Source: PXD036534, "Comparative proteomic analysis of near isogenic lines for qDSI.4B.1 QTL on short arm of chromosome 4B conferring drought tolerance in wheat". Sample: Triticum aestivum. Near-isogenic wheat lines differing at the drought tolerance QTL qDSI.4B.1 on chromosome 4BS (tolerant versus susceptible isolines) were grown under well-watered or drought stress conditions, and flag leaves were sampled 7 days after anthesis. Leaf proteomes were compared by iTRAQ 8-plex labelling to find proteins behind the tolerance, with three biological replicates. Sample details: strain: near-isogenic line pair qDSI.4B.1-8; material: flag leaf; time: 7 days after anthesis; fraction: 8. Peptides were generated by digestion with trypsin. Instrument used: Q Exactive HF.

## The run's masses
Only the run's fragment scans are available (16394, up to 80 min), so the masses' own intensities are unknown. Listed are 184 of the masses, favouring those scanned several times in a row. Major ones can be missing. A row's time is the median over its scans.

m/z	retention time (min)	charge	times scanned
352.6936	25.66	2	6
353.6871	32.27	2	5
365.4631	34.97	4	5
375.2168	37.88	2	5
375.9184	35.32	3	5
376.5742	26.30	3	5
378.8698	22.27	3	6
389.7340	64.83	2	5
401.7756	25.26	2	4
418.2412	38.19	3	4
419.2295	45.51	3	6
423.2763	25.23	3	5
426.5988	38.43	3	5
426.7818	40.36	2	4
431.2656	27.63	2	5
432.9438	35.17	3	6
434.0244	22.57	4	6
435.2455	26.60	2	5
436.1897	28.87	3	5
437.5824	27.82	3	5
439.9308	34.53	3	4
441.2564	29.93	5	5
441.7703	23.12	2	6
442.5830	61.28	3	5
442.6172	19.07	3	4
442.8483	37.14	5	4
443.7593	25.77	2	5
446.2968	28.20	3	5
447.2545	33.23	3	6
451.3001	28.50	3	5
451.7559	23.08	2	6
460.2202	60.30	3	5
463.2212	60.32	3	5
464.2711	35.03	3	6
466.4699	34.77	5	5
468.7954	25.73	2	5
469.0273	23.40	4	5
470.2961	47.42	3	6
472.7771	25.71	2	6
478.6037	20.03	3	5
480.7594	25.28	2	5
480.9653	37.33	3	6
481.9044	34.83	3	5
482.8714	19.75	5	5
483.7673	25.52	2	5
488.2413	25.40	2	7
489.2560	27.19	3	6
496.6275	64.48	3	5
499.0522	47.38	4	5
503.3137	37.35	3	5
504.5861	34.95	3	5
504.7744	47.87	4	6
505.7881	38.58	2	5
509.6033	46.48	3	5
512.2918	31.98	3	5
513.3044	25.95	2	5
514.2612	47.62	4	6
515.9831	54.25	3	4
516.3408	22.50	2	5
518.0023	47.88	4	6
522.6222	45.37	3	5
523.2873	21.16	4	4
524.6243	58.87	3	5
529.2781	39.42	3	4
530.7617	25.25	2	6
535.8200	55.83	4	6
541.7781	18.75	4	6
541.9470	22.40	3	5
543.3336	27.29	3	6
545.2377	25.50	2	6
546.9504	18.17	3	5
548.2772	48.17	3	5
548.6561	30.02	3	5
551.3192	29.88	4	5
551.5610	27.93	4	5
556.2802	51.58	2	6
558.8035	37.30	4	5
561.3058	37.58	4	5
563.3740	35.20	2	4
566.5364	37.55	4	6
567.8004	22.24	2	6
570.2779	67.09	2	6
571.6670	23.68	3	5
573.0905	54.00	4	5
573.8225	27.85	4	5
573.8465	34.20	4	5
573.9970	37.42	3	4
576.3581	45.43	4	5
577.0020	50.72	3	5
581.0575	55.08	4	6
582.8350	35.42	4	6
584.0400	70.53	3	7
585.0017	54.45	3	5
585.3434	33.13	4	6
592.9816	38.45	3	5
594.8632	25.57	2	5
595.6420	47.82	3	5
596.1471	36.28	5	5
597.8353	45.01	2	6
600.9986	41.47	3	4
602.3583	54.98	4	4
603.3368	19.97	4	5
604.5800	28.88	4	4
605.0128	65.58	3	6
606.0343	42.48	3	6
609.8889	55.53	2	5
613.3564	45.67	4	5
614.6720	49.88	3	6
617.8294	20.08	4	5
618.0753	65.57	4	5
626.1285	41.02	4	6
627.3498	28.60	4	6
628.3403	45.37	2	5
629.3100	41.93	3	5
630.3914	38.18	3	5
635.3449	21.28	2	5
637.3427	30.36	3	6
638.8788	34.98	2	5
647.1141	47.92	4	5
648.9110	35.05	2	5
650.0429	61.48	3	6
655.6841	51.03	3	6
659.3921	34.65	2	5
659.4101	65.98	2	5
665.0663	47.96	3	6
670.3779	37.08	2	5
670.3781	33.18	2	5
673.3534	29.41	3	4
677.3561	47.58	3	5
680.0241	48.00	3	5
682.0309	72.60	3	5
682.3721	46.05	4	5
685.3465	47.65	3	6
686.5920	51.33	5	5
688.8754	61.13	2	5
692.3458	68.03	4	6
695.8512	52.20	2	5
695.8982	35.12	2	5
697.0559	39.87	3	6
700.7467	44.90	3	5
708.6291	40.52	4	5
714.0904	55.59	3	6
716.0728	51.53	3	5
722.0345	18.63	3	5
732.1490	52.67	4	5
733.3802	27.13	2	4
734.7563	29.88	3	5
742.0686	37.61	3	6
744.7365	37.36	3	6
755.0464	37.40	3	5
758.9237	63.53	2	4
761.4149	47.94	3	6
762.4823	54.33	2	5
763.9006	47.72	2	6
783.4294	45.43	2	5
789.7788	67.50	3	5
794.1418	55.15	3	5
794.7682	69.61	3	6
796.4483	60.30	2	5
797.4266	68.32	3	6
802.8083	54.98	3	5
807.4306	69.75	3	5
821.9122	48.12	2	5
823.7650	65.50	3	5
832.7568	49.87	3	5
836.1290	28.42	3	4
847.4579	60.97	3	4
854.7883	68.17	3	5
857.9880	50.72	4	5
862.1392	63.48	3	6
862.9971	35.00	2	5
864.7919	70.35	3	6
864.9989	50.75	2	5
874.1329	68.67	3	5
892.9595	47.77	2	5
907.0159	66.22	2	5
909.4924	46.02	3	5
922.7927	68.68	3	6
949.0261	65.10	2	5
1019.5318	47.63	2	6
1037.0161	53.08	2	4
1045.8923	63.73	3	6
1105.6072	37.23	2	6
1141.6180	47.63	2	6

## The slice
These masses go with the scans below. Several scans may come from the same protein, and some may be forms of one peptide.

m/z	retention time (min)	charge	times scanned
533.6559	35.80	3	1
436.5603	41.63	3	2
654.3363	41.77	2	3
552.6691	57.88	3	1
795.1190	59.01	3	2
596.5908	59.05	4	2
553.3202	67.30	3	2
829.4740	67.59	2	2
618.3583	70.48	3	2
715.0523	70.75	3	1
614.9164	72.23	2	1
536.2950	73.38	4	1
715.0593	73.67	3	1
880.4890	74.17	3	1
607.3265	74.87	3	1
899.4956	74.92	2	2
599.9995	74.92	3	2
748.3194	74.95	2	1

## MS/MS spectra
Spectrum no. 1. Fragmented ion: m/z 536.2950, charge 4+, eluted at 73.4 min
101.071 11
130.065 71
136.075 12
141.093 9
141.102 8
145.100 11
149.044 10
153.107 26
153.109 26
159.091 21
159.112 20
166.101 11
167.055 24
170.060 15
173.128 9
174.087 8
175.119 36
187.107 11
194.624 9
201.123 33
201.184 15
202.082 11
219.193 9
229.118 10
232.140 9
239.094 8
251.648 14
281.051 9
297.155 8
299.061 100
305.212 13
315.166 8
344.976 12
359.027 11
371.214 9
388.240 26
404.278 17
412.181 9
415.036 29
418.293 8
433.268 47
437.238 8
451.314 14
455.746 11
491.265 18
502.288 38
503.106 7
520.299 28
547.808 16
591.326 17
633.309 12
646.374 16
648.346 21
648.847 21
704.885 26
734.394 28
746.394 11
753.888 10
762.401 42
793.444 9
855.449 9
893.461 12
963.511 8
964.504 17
Peptide call: [+304.2054]-QSVDLNSIAFLFDGRR - firm
Fragment matches: 101.071 Q immonium, 175.119 y1, 194.624 y3 2+, 297.155 internal LNS-H2O, 305.212 tag ion, 315.166 internal LNS, 371.214 y3-NH3, 388.240 y3, 433.268 b1, 455.746 y7 2+, 491.265 y8 2+, 502.288 b2-H2O, 520.299 b2, 547.808 y9 2+, 591.326 y10 2+, 633.309 y5-NH3, 648.346 y11 2+, 648.847 y11 2+ isotope, 704.885 y12 2+, 734.394 b4, 746.394 y6-NH3, 753.888 y13-NH3 2+, 762.401 y13 2+, 855.449 y15 2+, 893.461 y7-NH3, 963.511 y8-H2O, 964.504 y8-NH3

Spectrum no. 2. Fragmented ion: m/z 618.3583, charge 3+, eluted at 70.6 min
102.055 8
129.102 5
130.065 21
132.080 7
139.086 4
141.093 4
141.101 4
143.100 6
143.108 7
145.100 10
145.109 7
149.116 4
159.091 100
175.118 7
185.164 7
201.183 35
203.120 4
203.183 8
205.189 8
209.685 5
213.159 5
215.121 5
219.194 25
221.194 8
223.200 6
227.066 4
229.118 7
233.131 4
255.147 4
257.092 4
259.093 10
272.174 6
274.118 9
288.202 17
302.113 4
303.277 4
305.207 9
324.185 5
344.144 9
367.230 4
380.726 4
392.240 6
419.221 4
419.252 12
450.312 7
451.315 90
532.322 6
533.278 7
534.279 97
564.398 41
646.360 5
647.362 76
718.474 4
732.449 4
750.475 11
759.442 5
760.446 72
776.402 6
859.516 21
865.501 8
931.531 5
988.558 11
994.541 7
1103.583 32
Peptide call: [+304.2054]-NDILVEDWLK[+304.2054] - firm
Fragment matches: 102.055 E immonium, 159.091 W immonium, 185.164 internal LV-CO, 213.159 internal LV, 229.118 internal DI, 274.118 internal DW-CO, 302.113 internal DW, 344.144 internal VED, 367.230 y3-NH3 2+, 419.252 b1, 451.315 y1, 534.279 b2, 564.398 y2, 647.362 b3, 732.449 a4, 750.475 y3, 760.446 b4, 859.516 b5, 865.501 y4, 988.558 b6, 994.541 y5, 1103.583 b7

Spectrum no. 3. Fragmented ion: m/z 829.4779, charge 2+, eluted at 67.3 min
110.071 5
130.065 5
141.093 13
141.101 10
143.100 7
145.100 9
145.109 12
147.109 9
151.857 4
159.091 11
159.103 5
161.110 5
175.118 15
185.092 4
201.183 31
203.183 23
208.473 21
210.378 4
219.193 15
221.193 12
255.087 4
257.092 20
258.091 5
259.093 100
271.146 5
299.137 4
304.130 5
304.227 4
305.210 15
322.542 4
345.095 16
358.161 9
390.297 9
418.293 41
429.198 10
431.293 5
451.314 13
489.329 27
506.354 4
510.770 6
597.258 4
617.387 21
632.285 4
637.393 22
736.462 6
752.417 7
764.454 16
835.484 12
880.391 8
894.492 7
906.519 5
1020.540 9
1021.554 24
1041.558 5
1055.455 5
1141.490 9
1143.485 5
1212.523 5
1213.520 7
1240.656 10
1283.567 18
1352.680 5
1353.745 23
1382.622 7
Peptide call: [+304.2054]-LAQFAADWK[+304.2054] - firm
Fragment matches: 159.091 W immonium, 305.210 tag ion, 390.297 a1, 418.293 b1, 451.314 y1, 489.329 b2, 617.387 b3, 637.393 y2, 736.462 a4, 752.417 y3, 764.454 b4, 835.484 b5, 894.492 y5, 906.519 b6, 1021.554 b7, 1041.558 y6, 1240.656 y8

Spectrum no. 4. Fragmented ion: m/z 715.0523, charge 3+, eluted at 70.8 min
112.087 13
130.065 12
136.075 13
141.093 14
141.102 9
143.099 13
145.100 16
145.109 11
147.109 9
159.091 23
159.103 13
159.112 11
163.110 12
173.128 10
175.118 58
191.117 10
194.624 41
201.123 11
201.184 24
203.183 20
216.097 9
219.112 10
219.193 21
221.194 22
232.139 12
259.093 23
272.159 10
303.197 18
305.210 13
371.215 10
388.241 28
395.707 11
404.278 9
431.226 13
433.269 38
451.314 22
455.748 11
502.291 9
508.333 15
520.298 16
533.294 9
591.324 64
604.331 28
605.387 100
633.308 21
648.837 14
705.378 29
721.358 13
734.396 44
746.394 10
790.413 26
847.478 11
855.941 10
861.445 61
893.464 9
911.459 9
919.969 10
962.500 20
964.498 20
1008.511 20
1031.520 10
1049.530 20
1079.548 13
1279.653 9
Relative to scan 1, the neutral mass is about 0.98 Da heavier. The peaks in common include that scan's b1, b2, b4, y1, y3, y3 2+, y7 2+ and y10 2+. Moved by the same mass, divided by the ion's charge: scan 1's y11 2+ to 648.837, y12 2+ to 705.378, y15 2+ to 855.941.
Peptide call: [+304.2054]-QSVDLN[+0.9840]SIAFLFDGRR - firm
Fragment matches: 112.087 R-NH3 immonium, 173.128 internal SI-CO, 175.118 y1, 191.117 internal AF-CO, 194.624 y3 2+, 201.123 internal SI, 219.112 internal AF, 272.159 internal SIA, 305.210 tag ion, 371.215 y3-NH3, 388.241 y3, 433.269 b1, 455.748 y7 2+, 502.291 b2-H2O, 520.298 b2, 591.324 y10 2+, 633.308 y5-NH3, 648.837 y11 2+, 705.378 y12 2+, 734.396 b4, 746.394 y6-NH3, 847.478 b5, 855.941 y15 2+, 893.464 y7-NH3, 962.500 b6, 964.498 y8-NH3, 1031.520 b7-H2O, 1049.530 b7, 1279.653 y11-NH3

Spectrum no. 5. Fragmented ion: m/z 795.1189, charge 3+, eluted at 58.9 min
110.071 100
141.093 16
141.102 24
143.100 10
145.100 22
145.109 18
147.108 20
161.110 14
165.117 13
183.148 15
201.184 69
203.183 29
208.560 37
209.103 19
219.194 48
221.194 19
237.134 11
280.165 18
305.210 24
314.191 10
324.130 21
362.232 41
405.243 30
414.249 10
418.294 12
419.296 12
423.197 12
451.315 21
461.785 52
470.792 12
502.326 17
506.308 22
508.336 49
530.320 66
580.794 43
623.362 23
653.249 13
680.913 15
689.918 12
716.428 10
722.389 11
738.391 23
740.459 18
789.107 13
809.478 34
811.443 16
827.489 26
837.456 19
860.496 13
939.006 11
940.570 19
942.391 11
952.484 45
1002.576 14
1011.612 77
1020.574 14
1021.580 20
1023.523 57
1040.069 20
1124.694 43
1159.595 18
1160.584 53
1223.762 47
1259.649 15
Peptide call: [+304.2054]-GPAPLSLALVHADVDDGK[+304.2054] - firm
Fragment matches: 110.071 H immonium, 209.103 internal HA, 237.134 internal VH, 305.210 tag ion, 324.130 internal HAD, 362.232 b1, 423.197 internal VHAD, 451.315 y1, 502.326 a3, 508.336 y2, 530.320 b3, 580.794 y8 2+, 623.362 y3, 680.913 b11 2+, 716.428 b12 2+, 722.389 y11 2+, 738.391 y4, 740.459 b5, 789.107 prec-H2O 3+, 809.478 b6-H2O, 827.489 b6, 837.456 y5, 940.570 b7, 952.484 y6, 1011.612 b8, 1023.523 y7, 1124.694 b9, 1160.584 y8, 1223.762 b10, 1259.649 y9

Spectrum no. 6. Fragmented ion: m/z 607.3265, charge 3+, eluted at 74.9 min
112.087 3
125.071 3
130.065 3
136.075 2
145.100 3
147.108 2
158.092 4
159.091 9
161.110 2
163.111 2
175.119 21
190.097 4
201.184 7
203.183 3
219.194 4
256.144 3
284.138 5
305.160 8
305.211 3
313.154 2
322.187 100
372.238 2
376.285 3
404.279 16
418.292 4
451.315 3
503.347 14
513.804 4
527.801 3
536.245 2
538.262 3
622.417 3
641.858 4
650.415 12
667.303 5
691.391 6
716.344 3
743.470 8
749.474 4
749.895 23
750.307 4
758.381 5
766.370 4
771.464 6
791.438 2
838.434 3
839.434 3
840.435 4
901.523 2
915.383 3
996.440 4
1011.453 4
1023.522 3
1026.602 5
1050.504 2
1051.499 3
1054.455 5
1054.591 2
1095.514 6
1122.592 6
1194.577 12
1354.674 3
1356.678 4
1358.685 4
Peptide call: no reliable match

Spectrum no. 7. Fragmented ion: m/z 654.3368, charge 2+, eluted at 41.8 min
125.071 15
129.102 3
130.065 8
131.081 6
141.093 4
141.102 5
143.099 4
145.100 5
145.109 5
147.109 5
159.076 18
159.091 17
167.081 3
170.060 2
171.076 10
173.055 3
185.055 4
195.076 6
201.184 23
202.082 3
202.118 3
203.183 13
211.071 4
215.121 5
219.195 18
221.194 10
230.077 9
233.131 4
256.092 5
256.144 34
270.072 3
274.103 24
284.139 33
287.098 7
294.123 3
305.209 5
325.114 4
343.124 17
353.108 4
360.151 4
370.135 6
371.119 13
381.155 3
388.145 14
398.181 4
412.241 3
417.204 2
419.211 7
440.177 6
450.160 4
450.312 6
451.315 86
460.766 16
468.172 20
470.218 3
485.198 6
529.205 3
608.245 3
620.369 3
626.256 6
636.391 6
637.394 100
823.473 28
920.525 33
Peptide call: TGDNPWWK[+304.2054] - firm
Fragment matches: 131.081 a2, 159.076 b2, 159.091 W immonium, 173.055 internal GD, 202.082 internal DN-CO, 230.077 internal DN, 256.092 b3-H2O, 256.144 internal PW-CO, 274.103 b3, 284.139 internal PW, 287.098 internal GDN, 305.209 tag ion, 360.151 a4, 370.135 b4-H2O, 371.119 b4-NH3, 388.145 b4, 398.181 internal NPW, 451.315 y1, 460.766 y4 2+, 468.172 b5-NH3, 470.218 internal PWW, 485.198 b5, 620.369 y2-NH3, 637.394 y2, 823.473 y3, 920.525 y4

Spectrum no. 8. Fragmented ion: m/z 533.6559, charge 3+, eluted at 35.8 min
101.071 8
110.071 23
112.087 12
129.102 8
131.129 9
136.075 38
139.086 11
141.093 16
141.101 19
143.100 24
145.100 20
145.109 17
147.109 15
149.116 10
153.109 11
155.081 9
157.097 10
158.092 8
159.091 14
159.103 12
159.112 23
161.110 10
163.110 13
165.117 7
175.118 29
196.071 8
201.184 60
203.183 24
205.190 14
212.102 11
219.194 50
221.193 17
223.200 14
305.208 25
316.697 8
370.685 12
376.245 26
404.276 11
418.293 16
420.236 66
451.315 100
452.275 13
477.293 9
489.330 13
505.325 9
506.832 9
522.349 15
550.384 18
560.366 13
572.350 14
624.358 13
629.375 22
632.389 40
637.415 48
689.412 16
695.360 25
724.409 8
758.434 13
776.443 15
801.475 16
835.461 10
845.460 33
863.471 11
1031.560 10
Peptide call: [+304.2054]-DLVGSSVSVK[+304.2054] - firm
Fragment matches: 420.236 b1, 451.315 y1, 505.325 a2, 550.384 y2, 632.389 b3, 637.415 y3, 689.412 b4, 758.434 b5-H2O, 776.443 b5, 845.460 b6-H2O, 863.471 b6, 1031.560 b8-H2O

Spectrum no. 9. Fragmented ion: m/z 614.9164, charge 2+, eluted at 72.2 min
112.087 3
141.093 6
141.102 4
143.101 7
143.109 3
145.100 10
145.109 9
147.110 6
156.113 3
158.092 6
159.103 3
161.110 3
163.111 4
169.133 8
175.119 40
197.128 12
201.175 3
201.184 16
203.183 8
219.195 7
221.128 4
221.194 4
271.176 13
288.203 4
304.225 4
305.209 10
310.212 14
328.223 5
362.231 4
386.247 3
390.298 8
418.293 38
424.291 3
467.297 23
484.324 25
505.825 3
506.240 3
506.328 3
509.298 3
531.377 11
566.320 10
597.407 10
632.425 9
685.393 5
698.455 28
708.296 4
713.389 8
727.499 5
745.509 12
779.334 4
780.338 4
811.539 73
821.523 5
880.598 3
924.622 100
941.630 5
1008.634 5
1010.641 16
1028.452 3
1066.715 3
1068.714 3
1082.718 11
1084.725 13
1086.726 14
Peptide call: [+304.2054]-ILTLPVLR - firm
Fragment matches: 112.087 R-NH3 immonium, 158.092 y1-NH3, 169.133 internal PV-CO, 175.119 y1, 197.128 internal PV, 271.176 y2-NH3, 288.203 y2, 305.209 tag ion, 310.212 internal LPV, 328.223 internal LTL, 390.298 a1, 418.293 b1, 467.297 y4-NH3, 484.324 y4, 531.377 b2, 597.407 y5, 632.425 b3, 698.455 y6, 727.499 b4-H2O, 745.509 b4, 811.539 y7, 941.630 b6
Likely interfering peptide: [+304.2054]-GFGFVTFASDEAMR/3 at m/z 613.64, with 506.240 y4, 509.298 b2, 566.320 b3, 708.296 y6, 713.389 b4, 779.334 y7

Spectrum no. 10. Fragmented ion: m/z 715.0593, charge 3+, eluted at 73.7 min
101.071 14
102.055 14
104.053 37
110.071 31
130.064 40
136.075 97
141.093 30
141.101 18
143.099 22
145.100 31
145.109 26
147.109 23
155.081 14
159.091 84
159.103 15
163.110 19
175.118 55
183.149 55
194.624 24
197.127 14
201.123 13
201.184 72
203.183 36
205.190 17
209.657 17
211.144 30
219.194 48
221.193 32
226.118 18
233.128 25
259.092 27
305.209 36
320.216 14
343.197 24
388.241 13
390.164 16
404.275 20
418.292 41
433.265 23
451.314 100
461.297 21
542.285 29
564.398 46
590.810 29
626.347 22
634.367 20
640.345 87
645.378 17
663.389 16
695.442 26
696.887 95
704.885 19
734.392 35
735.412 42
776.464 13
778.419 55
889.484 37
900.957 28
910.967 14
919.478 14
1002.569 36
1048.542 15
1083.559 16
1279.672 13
Peptide call: [+304.2054]-QSVDLNSIAFLFDGRR picked at isotope +1 - tentative
Fragment matches: 101.071 Q immonium, 175.118 y1, 194.624 y3 2+, 305.209 tag ion, 388.241 y3, 433.265 b1, 704.885 y12 2+, 734.392 b4, 1048.542 b7

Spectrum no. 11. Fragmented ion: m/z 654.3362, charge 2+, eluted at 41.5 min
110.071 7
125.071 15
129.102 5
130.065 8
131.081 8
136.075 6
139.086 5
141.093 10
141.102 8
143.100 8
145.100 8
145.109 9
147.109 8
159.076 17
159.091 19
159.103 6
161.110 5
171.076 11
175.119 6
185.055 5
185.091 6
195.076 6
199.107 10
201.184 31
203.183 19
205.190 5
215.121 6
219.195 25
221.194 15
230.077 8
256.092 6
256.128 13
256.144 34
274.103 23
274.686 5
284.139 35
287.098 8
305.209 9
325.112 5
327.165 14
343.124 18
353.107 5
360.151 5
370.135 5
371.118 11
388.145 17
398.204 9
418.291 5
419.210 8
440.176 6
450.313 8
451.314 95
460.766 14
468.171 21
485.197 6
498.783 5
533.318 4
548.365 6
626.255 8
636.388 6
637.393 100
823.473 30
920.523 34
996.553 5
Same precursor as scan 7 and at about the same time. The peaks in common include scan 7's b3, b4, b5, y1, y2, y3, y4 and y4 2+.
Peptide call: TGDNPWWK[+304.2054] - firm
Fragment matches: 131.081 a2, 159.076 b2, 159.091 W immonium, 230.077 internal DN, 256.092 b3-H2O, 256.144 internal PW-CO, 274.103 b3, 284.139 internal PW, 287.098 internal GDN, 305.209 tag ion, 360.151 a4, 370.135 b4-H2O, 371.118 b4-NH3, 388.145 b4, 451.314 y1, 460.766 y4 2+, 468.171 b5-NH3, 485.197 b5, 637.393 y2, 823.473 y3, 920.523 y4

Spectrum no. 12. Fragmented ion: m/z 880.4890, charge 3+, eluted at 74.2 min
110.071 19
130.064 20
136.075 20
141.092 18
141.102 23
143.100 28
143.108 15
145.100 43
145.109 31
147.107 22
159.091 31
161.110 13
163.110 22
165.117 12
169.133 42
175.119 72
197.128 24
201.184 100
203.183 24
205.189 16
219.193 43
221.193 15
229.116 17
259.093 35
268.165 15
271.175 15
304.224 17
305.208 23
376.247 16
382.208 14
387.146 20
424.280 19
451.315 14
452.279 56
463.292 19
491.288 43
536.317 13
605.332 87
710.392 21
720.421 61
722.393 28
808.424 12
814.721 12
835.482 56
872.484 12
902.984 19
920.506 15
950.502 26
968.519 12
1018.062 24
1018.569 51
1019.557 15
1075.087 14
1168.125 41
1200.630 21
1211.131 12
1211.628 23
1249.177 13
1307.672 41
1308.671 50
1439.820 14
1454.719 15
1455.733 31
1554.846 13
Peptide call: [+304.2054]-WNPVANVDGK[+304.2054]DIWTFLR - firm
Fragment matches: 159.091 W immonium, 175.119 y1, 268.165 internal PVA, 271.175 y2-NH3, 305.208 tag ion, 382.208 internal NPVA, 463.292 a1, 491.288 b1, 536.317 y4, 605.332 b2, 720.421 y9 2+, 722.393 y5, 835.482 y6, 872.484 b5, 902.984 b11 2+, 950.502 y7, 968.519 b6-H2O, 1018.062 y15 2+, 1018.569 y15 2+ isotope, 1075.087 y16 2+, 1168.125 b15-NH3 2+, 1200.630 b8, 1439.820 y9, 1554.846 y10

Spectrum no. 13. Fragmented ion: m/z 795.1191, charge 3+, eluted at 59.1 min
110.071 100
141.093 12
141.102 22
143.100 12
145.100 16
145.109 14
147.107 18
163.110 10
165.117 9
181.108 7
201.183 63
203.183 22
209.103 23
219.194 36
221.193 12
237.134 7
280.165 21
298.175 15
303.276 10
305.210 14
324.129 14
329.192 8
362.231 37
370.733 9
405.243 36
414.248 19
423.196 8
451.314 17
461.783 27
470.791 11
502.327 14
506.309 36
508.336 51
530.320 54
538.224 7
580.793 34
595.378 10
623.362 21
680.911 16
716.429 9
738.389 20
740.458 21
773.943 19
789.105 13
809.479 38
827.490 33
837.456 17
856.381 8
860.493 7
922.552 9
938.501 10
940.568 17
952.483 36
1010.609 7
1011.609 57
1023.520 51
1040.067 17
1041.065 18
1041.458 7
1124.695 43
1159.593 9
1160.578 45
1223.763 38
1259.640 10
Same precursor as scan 5 and at about the same time. Recurring here: scan 5's y3, y4, y5, y6, y7, y8, y8 2+ and y9.
Peptide call: [+304.2054]-GPAPLSLALVHADVDDGK[+304.2054] - firm
Fragment matches: 110.071 H immonium, 181.108 internal HA-CO, 209.103 internal HA, 237.134 internal VH, 280.165 internal PLS-H2O, 298.175 internal PLS, 305.210 tag ion, 324.129 internal HAD, 362.231 b1, 423.196 internal VHAD, 451.314 y1, 502.327 a3, 508.336 y2, 530.320 b3, 580.793 y8 2+, 595.378 internal PLSLAL, 623.362 y3, 680.911 b11 2+, 716.429 b12 2+, 738.389 y4, 740.458 b5, 773.943 b13 2+, 789.105 prec-H2O 3+, 809.479 b6-H2O, 827.490 b6, 837.456 y5, 922.552 b7-H2O, 938.501 b16 2+, 940.568 b7, 952.483 y6, 1011.609 b8, 1023.520 y7, 1124.695 b9, 1160.578 y8, 1223.763 b10, 1259.640 y9

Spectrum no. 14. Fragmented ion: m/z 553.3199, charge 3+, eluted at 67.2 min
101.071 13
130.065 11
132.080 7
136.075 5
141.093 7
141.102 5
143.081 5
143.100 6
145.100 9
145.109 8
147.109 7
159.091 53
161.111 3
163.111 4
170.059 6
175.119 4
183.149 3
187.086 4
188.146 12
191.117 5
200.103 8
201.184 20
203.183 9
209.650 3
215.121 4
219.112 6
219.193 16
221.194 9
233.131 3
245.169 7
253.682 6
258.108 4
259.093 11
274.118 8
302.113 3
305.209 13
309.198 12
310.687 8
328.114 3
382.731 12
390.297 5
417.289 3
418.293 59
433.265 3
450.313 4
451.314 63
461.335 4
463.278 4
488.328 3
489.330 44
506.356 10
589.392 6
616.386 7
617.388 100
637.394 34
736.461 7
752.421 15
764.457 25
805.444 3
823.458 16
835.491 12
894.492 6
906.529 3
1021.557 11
The same neutral mass as scan 3, in a different charge state and at about the same time. Shared peaks include scan 3's b4, b5, b6, b7, y1, y2, y3 and y5.
Peptide call: [+304.2054]-LAQFAADWK[+304.2054] - firm
Fragment matches: 101.071 Q immonium, 143.081 internal AA, 159.091 W immonium, 191.117 internal FA-CO, 200.103 internal AQ, 219.112 internal FA, 258.108 internal AAD, 274.118 internal DW-CO, 302.113 internal DW, 305.209 tag ion, 310.687 y2-NH3 2+, 390.297 a1, 418.293 b1, 451.314 y1, 461.335 a2, 489.330 b2, 589.392 a3, 617.388 b3, 637.394 y2, 736.461 a4, 752.421 y3, 764.457 b4, 805.444 y4-H2O, 823.458 y4, 835.491 b5, 894.492 y5, 906.529 b6, 1021.557 b7

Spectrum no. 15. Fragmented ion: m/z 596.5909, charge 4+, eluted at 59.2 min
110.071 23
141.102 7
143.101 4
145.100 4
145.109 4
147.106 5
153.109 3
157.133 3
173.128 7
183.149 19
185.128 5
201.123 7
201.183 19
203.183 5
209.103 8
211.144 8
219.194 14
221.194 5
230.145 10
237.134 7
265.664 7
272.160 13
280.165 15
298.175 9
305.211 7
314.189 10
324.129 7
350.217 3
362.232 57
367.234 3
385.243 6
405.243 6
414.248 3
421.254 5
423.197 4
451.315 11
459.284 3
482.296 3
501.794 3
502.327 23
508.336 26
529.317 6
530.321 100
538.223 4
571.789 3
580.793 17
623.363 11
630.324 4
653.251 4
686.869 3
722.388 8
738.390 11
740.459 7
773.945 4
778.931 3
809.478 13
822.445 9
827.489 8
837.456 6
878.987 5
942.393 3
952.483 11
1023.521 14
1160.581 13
Same neutral mass as scan 5, at another charge and at about the same time. Shared peaks include scan 5's y3, y4, y5, y6, y7, y8, y8 2+ and y11 2+.
Peptide call: [+304.2054]-GPAPLSLALVHADVDDGK[+304.2054] - firm
Fragment matches: 110.071 H immonium, 157.133 internal LA-CO, 173.128 internal LS-CO, 183.149 internal PL-CO, 185.128 internal LA, 201.123 internal LS, 209.103 internal HA, 211.144 internal PL, 237.134 internal VH, 272.160 internal SLA, 280.165 internal PLS-H2O, 298.175 internal PLS, 305.211 tag ion, 324.129 internal HAD, 350.217 internal LVH, 362.232 b1, 385.243 internal LSLA, 421.254 internal ALVH, 423.197 internal VHAD, 451.315 y1, 459.284 b2, 482.296 internal PLSLA, 502.327 a3, 508.336 y2, 530.321 b3, 571.789 y8-H2O 2+, 580.793 y8 2+, 623.363 y3, 630.324 y9 2+, 686.869 y10 2+, 722.388 y11 2+, 738.390 y4, 740.459 b5, 773.945 b13 2+, 778.931 y12 2+, 809.478 b6-H2O, 822.445 y13 2+, 827.489 b6, 837.456 y5, 878.987 y14 2+, 952.483 y6, 1023.521 y7, 1160.581 y8

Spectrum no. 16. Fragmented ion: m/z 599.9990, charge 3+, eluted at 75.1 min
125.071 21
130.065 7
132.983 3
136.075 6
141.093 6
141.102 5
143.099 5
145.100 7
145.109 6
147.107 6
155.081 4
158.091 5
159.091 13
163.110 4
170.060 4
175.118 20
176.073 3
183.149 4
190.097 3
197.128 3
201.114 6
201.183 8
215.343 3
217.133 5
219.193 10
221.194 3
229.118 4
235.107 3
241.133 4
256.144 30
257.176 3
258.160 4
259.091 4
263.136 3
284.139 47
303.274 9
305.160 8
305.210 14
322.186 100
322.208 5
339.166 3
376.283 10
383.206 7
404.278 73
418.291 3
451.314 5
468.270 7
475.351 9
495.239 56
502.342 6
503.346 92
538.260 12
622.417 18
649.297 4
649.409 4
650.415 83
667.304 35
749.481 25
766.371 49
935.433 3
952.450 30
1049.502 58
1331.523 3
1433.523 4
Peptide call: [+304.2054]-VVFVPWVETDFR - firm
Fragment matches: 158.091 y1-NH3, 159.091 W immonium, 175.118 y1, 197.128 internal VP, 229.118 internal VE, 256.144 internal PW-CO, 284.139 internal PW, 305.160 y2-NH3, 305.210 tag ion, 322.186 y2, 376.283 a1, 383.206 internal VPW, 404.278 b1, 475.351 a2, 503.346 b2, 538.260 y4, 622.417 a3, 649.297 y5-H2O, 650.415 b3, 667.304 y5, 749.481 b4, 766.371 y6, 952.450 y7, 1049.502 y8

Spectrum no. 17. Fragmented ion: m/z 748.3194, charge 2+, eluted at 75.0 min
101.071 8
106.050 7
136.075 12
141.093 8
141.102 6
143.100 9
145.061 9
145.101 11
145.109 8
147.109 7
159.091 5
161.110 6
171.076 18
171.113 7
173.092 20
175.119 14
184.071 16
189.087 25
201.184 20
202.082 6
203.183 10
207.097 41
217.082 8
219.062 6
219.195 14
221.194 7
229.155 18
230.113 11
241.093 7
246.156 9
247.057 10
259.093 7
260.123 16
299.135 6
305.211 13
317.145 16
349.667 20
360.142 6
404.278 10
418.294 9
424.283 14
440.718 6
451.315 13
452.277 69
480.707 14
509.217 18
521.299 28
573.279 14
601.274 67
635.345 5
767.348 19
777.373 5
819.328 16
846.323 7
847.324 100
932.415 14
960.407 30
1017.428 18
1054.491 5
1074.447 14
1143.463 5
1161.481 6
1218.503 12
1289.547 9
Peptide call: [+304.2054]-FC[+45.9877]PC[+45.9877]LGGSGATS - firm
Fragment matches: 106.050 y1, 145.061 internal GS, 171.113 internal LG, 173.092 internal AT, 184.071 internal GGS-H2O, 189.087 y2-H2O, 202.082 internal GGS, 207.097 y2, 219.062 internal C[+45.9877]P-CO, 230.113 internal GAT, 247.057 internal C[+45.9877]P, 260.123 y3-H2O, 305.211 tag ion, 317.145 y4-H2O, 360.142 internal PC[+45.9877]L, 424.283 a1, 452.277 b1, 573.279 a2, 601.274 b2, 819.328 a4, 847.324 b4, 932.415 a5, 960.407 b5, 1017.428 b6, 1074.447 b7, 1143.463 b8-H2O, 1161.481 b8, 1218.503 b9, 1289.547 b10

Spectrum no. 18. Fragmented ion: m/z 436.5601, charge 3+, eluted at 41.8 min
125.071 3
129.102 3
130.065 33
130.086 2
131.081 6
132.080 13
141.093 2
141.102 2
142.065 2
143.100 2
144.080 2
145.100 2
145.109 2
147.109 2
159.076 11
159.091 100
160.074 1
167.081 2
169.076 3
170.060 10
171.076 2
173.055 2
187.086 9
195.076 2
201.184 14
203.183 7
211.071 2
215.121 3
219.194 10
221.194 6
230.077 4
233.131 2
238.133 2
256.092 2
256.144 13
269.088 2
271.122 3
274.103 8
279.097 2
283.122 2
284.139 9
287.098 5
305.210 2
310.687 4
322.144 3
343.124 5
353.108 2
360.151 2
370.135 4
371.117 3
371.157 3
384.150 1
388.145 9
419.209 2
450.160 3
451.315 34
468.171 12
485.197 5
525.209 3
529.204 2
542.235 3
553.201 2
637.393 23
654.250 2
Same neutral mass as scan 7, in a different charge state and at about the same time. The peaks in common include scan 7's b2, b3, b4, b5, y1 and y2.
Peptide call: TGDNPWWK[+304.2054] - firm
Fragment matches: 131.081 a2, 159.076 b2, 159.091 W immonium, 173.055 internal GD, 230.077 internal DN, 256.092 b3-H2O, 256.144 internal PW-CO, 274.103 b3, 284.139 internal PW, 287.098 internal GDN, 305.210 tag ion, 310.687 y2-NH3 2+, 360.151 a4, 370.135 b4-H2O, 371.117 b4-NH3, 384.150 internal GDNP, 388.145 b4, 451.315 y1, 468.171 b5-NH3, 485.197 b5, 637.393 y2, 654.250 b6-NH3

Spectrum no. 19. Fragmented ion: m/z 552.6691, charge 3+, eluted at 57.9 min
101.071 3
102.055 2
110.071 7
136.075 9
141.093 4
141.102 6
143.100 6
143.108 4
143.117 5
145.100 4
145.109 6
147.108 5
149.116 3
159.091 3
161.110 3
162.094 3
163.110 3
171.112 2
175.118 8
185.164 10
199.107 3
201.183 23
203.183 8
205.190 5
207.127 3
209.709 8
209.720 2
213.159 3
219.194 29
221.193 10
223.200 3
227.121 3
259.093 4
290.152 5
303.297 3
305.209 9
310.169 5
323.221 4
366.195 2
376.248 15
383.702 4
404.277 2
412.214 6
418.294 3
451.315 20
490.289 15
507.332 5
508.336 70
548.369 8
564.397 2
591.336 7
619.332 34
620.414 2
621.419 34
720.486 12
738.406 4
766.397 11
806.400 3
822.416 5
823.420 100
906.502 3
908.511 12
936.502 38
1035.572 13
Peptide call: [+304.2054]-ANEFGIVLGK[+304.2054] - firm
Fragment matches: 102.055 E immonium, 143.117 internal GI-CO, 171.112 internal GI, 185.164 internal IV-CO, 213.159 internal IV, 305.209 tag ion, 376.248 b1, 451.315 y1, 490.289 b2, 508.336 y2, 591.336 a3, 619.332 b3, 621.419 y3, 720.486 y4, 738.406 a4, 766.397 b4, 806.400 b5-NH3, 823.420 b5, 908.511 a6, 936.502 b6, 1035.572 b7

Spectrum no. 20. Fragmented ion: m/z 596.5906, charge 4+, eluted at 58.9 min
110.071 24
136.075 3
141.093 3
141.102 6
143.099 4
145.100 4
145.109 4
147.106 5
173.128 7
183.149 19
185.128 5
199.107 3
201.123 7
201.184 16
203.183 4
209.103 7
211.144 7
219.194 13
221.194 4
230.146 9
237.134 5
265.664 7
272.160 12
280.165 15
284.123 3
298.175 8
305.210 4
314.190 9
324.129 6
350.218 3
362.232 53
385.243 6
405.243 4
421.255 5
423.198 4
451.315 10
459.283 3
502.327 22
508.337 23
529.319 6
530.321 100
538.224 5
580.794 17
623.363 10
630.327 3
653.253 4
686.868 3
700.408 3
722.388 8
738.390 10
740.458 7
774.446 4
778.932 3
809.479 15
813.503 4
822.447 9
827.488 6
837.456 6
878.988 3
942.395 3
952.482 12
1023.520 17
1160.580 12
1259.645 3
The same precursor as scan 15 and at about the same time. Shared peaks include that scan's y8, y8 2+, y9 2+, y10 2+, y11 2+, y12 2+, y13 2+ and y14 2+.
Peptide call: [+304.2054]-GPAPLSLALVHADVDDGK[+304.2054] - firm
Fragment matches: 110.071 H immonium, 173.128 internal LS-CO, 183.149 internal PL-CO, 185.128 internal LA, 201.123 internal LS, 209.103 internal HA, 211.144 internal PL, 237.134 internal VH, 272.160 internal SLA, 280.165 internal PLS-H2O, 298.175 internal PLS, 305.210 tag ion, 324.129 internal HAD, 350.218 internal LVH, 362.232 b1, 385.243 internal LSLA, 421.255 internal ALVH, 423.198 internal VHAD, 451.315 y1, 459.283 b2, 502.327 a3, 508.337 y2, 530.321 b3, 580.794 y8 2+, 623.363 y3, 630.327 y9 2+, 686.868 y10 2+, 722.388 y11 2+, 738.390 y4, 740.458 b5, 778.932 y12 2+, 809.479 b6-H2O, 822.447 y13 2+, 827.488 b6, 837.456 y5, 878.988 y14 2+, 952.482 y6, 1023.520 y7, 1160.580 y8, 1259.645 y9

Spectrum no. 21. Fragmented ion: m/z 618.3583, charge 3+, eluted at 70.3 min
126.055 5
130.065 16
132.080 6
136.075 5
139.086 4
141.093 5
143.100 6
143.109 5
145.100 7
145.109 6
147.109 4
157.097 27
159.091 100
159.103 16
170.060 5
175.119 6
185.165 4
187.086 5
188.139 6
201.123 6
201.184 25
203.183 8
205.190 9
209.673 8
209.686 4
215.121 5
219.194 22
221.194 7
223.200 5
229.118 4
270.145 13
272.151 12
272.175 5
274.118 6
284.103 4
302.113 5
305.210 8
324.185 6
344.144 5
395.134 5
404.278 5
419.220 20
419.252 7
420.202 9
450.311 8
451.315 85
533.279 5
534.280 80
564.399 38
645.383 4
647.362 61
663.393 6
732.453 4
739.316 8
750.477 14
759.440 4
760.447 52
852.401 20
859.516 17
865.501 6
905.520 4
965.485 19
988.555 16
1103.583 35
The same precursor as scan 2 and at about the same time. Shared peaks include that scan's b4, b5, b6, b7, y1, y2, y3 and y4.
Peptide call: [+304.2054]-NDILVEDWLK[+304.2054] - firm
Fragment matches: 159.091 W immonium, 201.123 internal DI-CO, 229.118 internal DI, 274.118 internal DW-CO, 302.113 internal DW, 305.210 tag ion, 344.144 internal VED, 419.252 b1, 451.315 y1, 534.280 b2, 564.399 y2, 647.362 b3, 732.453 a4, 750.477 y3, 760.447 b4, 859.516 b5, 865.501 y4, 988.555 b6, 1103.583 b7

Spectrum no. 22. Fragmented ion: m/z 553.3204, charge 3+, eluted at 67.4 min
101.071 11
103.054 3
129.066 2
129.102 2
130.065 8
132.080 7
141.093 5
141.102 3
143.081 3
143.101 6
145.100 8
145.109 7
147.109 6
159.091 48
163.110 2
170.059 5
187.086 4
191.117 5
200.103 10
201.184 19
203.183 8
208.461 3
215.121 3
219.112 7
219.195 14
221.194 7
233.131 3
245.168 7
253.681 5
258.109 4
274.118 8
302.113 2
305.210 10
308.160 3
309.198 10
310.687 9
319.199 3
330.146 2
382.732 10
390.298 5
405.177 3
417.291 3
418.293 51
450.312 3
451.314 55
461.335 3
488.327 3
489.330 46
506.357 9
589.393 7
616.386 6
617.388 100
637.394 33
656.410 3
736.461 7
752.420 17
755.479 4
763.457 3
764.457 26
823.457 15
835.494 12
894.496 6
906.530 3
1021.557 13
Same precursor as scan 14 and at about the same time. Shared peaks include scan 14's b5, b6, b7, y1, y2, y3, y4 and y5.
Peptide call: [+304.2054]-LAQFAADWK[+304.2054] - firm
Fragment matches: 101.071 Q immonium, 143.081 internal AA, 159.091 W immonium, 191.117 internal FA-CO, 200.103 internal AQ, 219.112 internal FA, 258.109 internal AAD, 274.118 internal DW-CO, 302.113 internal DW, 305.210 tag ion, 310.687 y2-NH3 2+, 319.199 y2 2+, 390.298 a1, 405.177 internal FAAD, 418.293 b1, 451.314 y1, 461.335 a2, 489.330 b2, 589.393 a3, 617.388 b3, 637.394 y2, 736.461 a4, 752.420 y3, 764.457 b4, 823.457 y4, 835.494 b5, 894.496 y5, 906.530 b6, 1021.557 b7

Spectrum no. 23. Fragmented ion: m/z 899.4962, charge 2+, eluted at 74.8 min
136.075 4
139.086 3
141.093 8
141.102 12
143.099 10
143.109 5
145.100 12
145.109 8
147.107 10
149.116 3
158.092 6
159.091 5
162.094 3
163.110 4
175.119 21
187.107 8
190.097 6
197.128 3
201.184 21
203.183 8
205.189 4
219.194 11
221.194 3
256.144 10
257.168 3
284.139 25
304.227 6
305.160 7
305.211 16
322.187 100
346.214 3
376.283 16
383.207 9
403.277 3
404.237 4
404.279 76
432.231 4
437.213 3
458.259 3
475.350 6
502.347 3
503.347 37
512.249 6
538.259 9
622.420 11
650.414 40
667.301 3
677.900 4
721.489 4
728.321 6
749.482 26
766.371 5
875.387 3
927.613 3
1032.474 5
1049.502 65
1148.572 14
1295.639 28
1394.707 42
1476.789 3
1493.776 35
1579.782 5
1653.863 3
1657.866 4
The same neutral mass as scan 16, at another charge and at about the same time. The peaks in common include scan 16's b3, b4, y1, y2, y4, y5, y6 and y8.
Peptide call: [+304.2054]-VVFVPWVETDFR - firm
Fragment matches: 158.092 y1-NH3, 159.091 W immonium, 175.119 y1, 197.128 internal VP, 256.144 internal PW-CO, 284.139 internal PW, 305.160 y2-NH3, 305.211 tag ion, 322.187 y2, 346.214 internal VFV, 376.283 a1, 383.207 internal VPW, 404.279 b1, 437.213 y3, 475.350 a2, 503.347 b2, 512.249 internal PWVE, 538.259 y4, 622.420 a3, 650.414 b3, 667.301 y5, 721.489 a4, 728.321 internal PWVETD, 749.482 b4, 766.371 y6, 1032.474 y8-NH3, 1049.502 y8, 1148.572 y9, 1295.639 y10, 1394.707 y11, 1476.789 b10

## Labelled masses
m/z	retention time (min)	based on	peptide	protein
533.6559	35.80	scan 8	[+304.2054]-DLVGSSVSVK[+304.2054]	S1 motif domain-containing protein (A0A3B6N2B9)
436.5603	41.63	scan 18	TGDNPWWK[+304.2054]	petC
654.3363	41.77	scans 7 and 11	TGDNPWWK[+304.2054]	petC
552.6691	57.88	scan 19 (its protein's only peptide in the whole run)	[+304.2054]-ANEFGIVLGK[+304.2054]	2-isopropylmalate synthase (A0A3B6LJ99) (rests on one peptide)
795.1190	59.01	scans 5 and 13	[+304.2054]-GPAPLSLALVHADVDDGK[+304.2054]	petC
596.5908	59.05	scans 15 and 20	[+304.2054]-GPAPLSLALVHADVDDGK[+304.2054]	petC
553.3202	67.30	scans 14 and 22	[+304.2054]-LAQFAADWK[+304.2054]	S1 motif domain-containing protein (A0A3B6N2B9)
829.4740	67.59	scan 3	[+304.2054]-LAQFAADWK[+304.2054]	S1 motif domain-containing protein (A0A3B6N2B9)
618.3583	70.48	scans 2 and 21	[+304.2054]-NDILVEDWLK[+304.2054]	petC
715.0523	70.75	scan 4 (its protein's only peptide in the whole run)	[+304.2054]-QSVDLN[+0.9840]SIAFLFDGRR	Small ubiquitin-related modifier (A0A9R1FPK4) (rests on one peptide)
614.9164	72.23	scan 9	[+304.2054]-ILTLPVLR	S1 motif domain-containing protein (A0A3B6N2B9)
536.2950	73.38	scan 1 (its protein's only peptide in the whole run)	[+304.2054]-QSVDLNSIAFLFDGRR	Small ubiquitin-related modifier (A0A9R1FPK4) (rests on one peptide)
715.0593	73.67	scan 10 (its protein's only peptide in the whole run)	[+304.2054]-QSVDLNSIAFLFDGRR picked at isotope +1 (uncertain)	Small ubiquitin-related modifier (A0A9R1FPK4), if the peptide is right (rests on one peptide)
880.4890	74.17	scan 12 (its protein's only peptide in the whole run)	[+304.2054]-WNPVANVDGK[+304.2054]DIWTFLR	adenylyl-sulfate reductase (glutathione) (A0A3B6C812) (rests on one peptide)
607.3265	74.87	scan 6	unassigned	-
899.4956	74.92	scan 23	[+304.2054]-VVFVPWVETDFR	petC
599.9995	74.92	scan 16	[+304.2054]-VVFVPWVETDFR	petC
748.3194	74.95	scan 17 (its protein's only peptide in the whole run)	[+304.2054]-FC[+45.9877]PC[+45.9877]LGGSGATS	Uncharacterized protein (A0A3B6HUN3) (rests on one peptide)

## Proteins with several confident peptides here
- Scans 2, 5, 7, 11, 13, 15, 16, 18, 20, 21 and 23: 4 peptides of Cytochrome b6-f complex iron-sulfur subunit, chloroplastic (petC, Q7X9A6). These scans cover residues 105-114 and 185-222 of its 222 residues.
- Scans 3, 8, 9, 14 and 22: 3 peptides of S1 motif domain-containing protein (LOC123123770, A0A3B6N2B9). These scans cover residues 68-76, 87-94 and 135-144 of its 370 residues.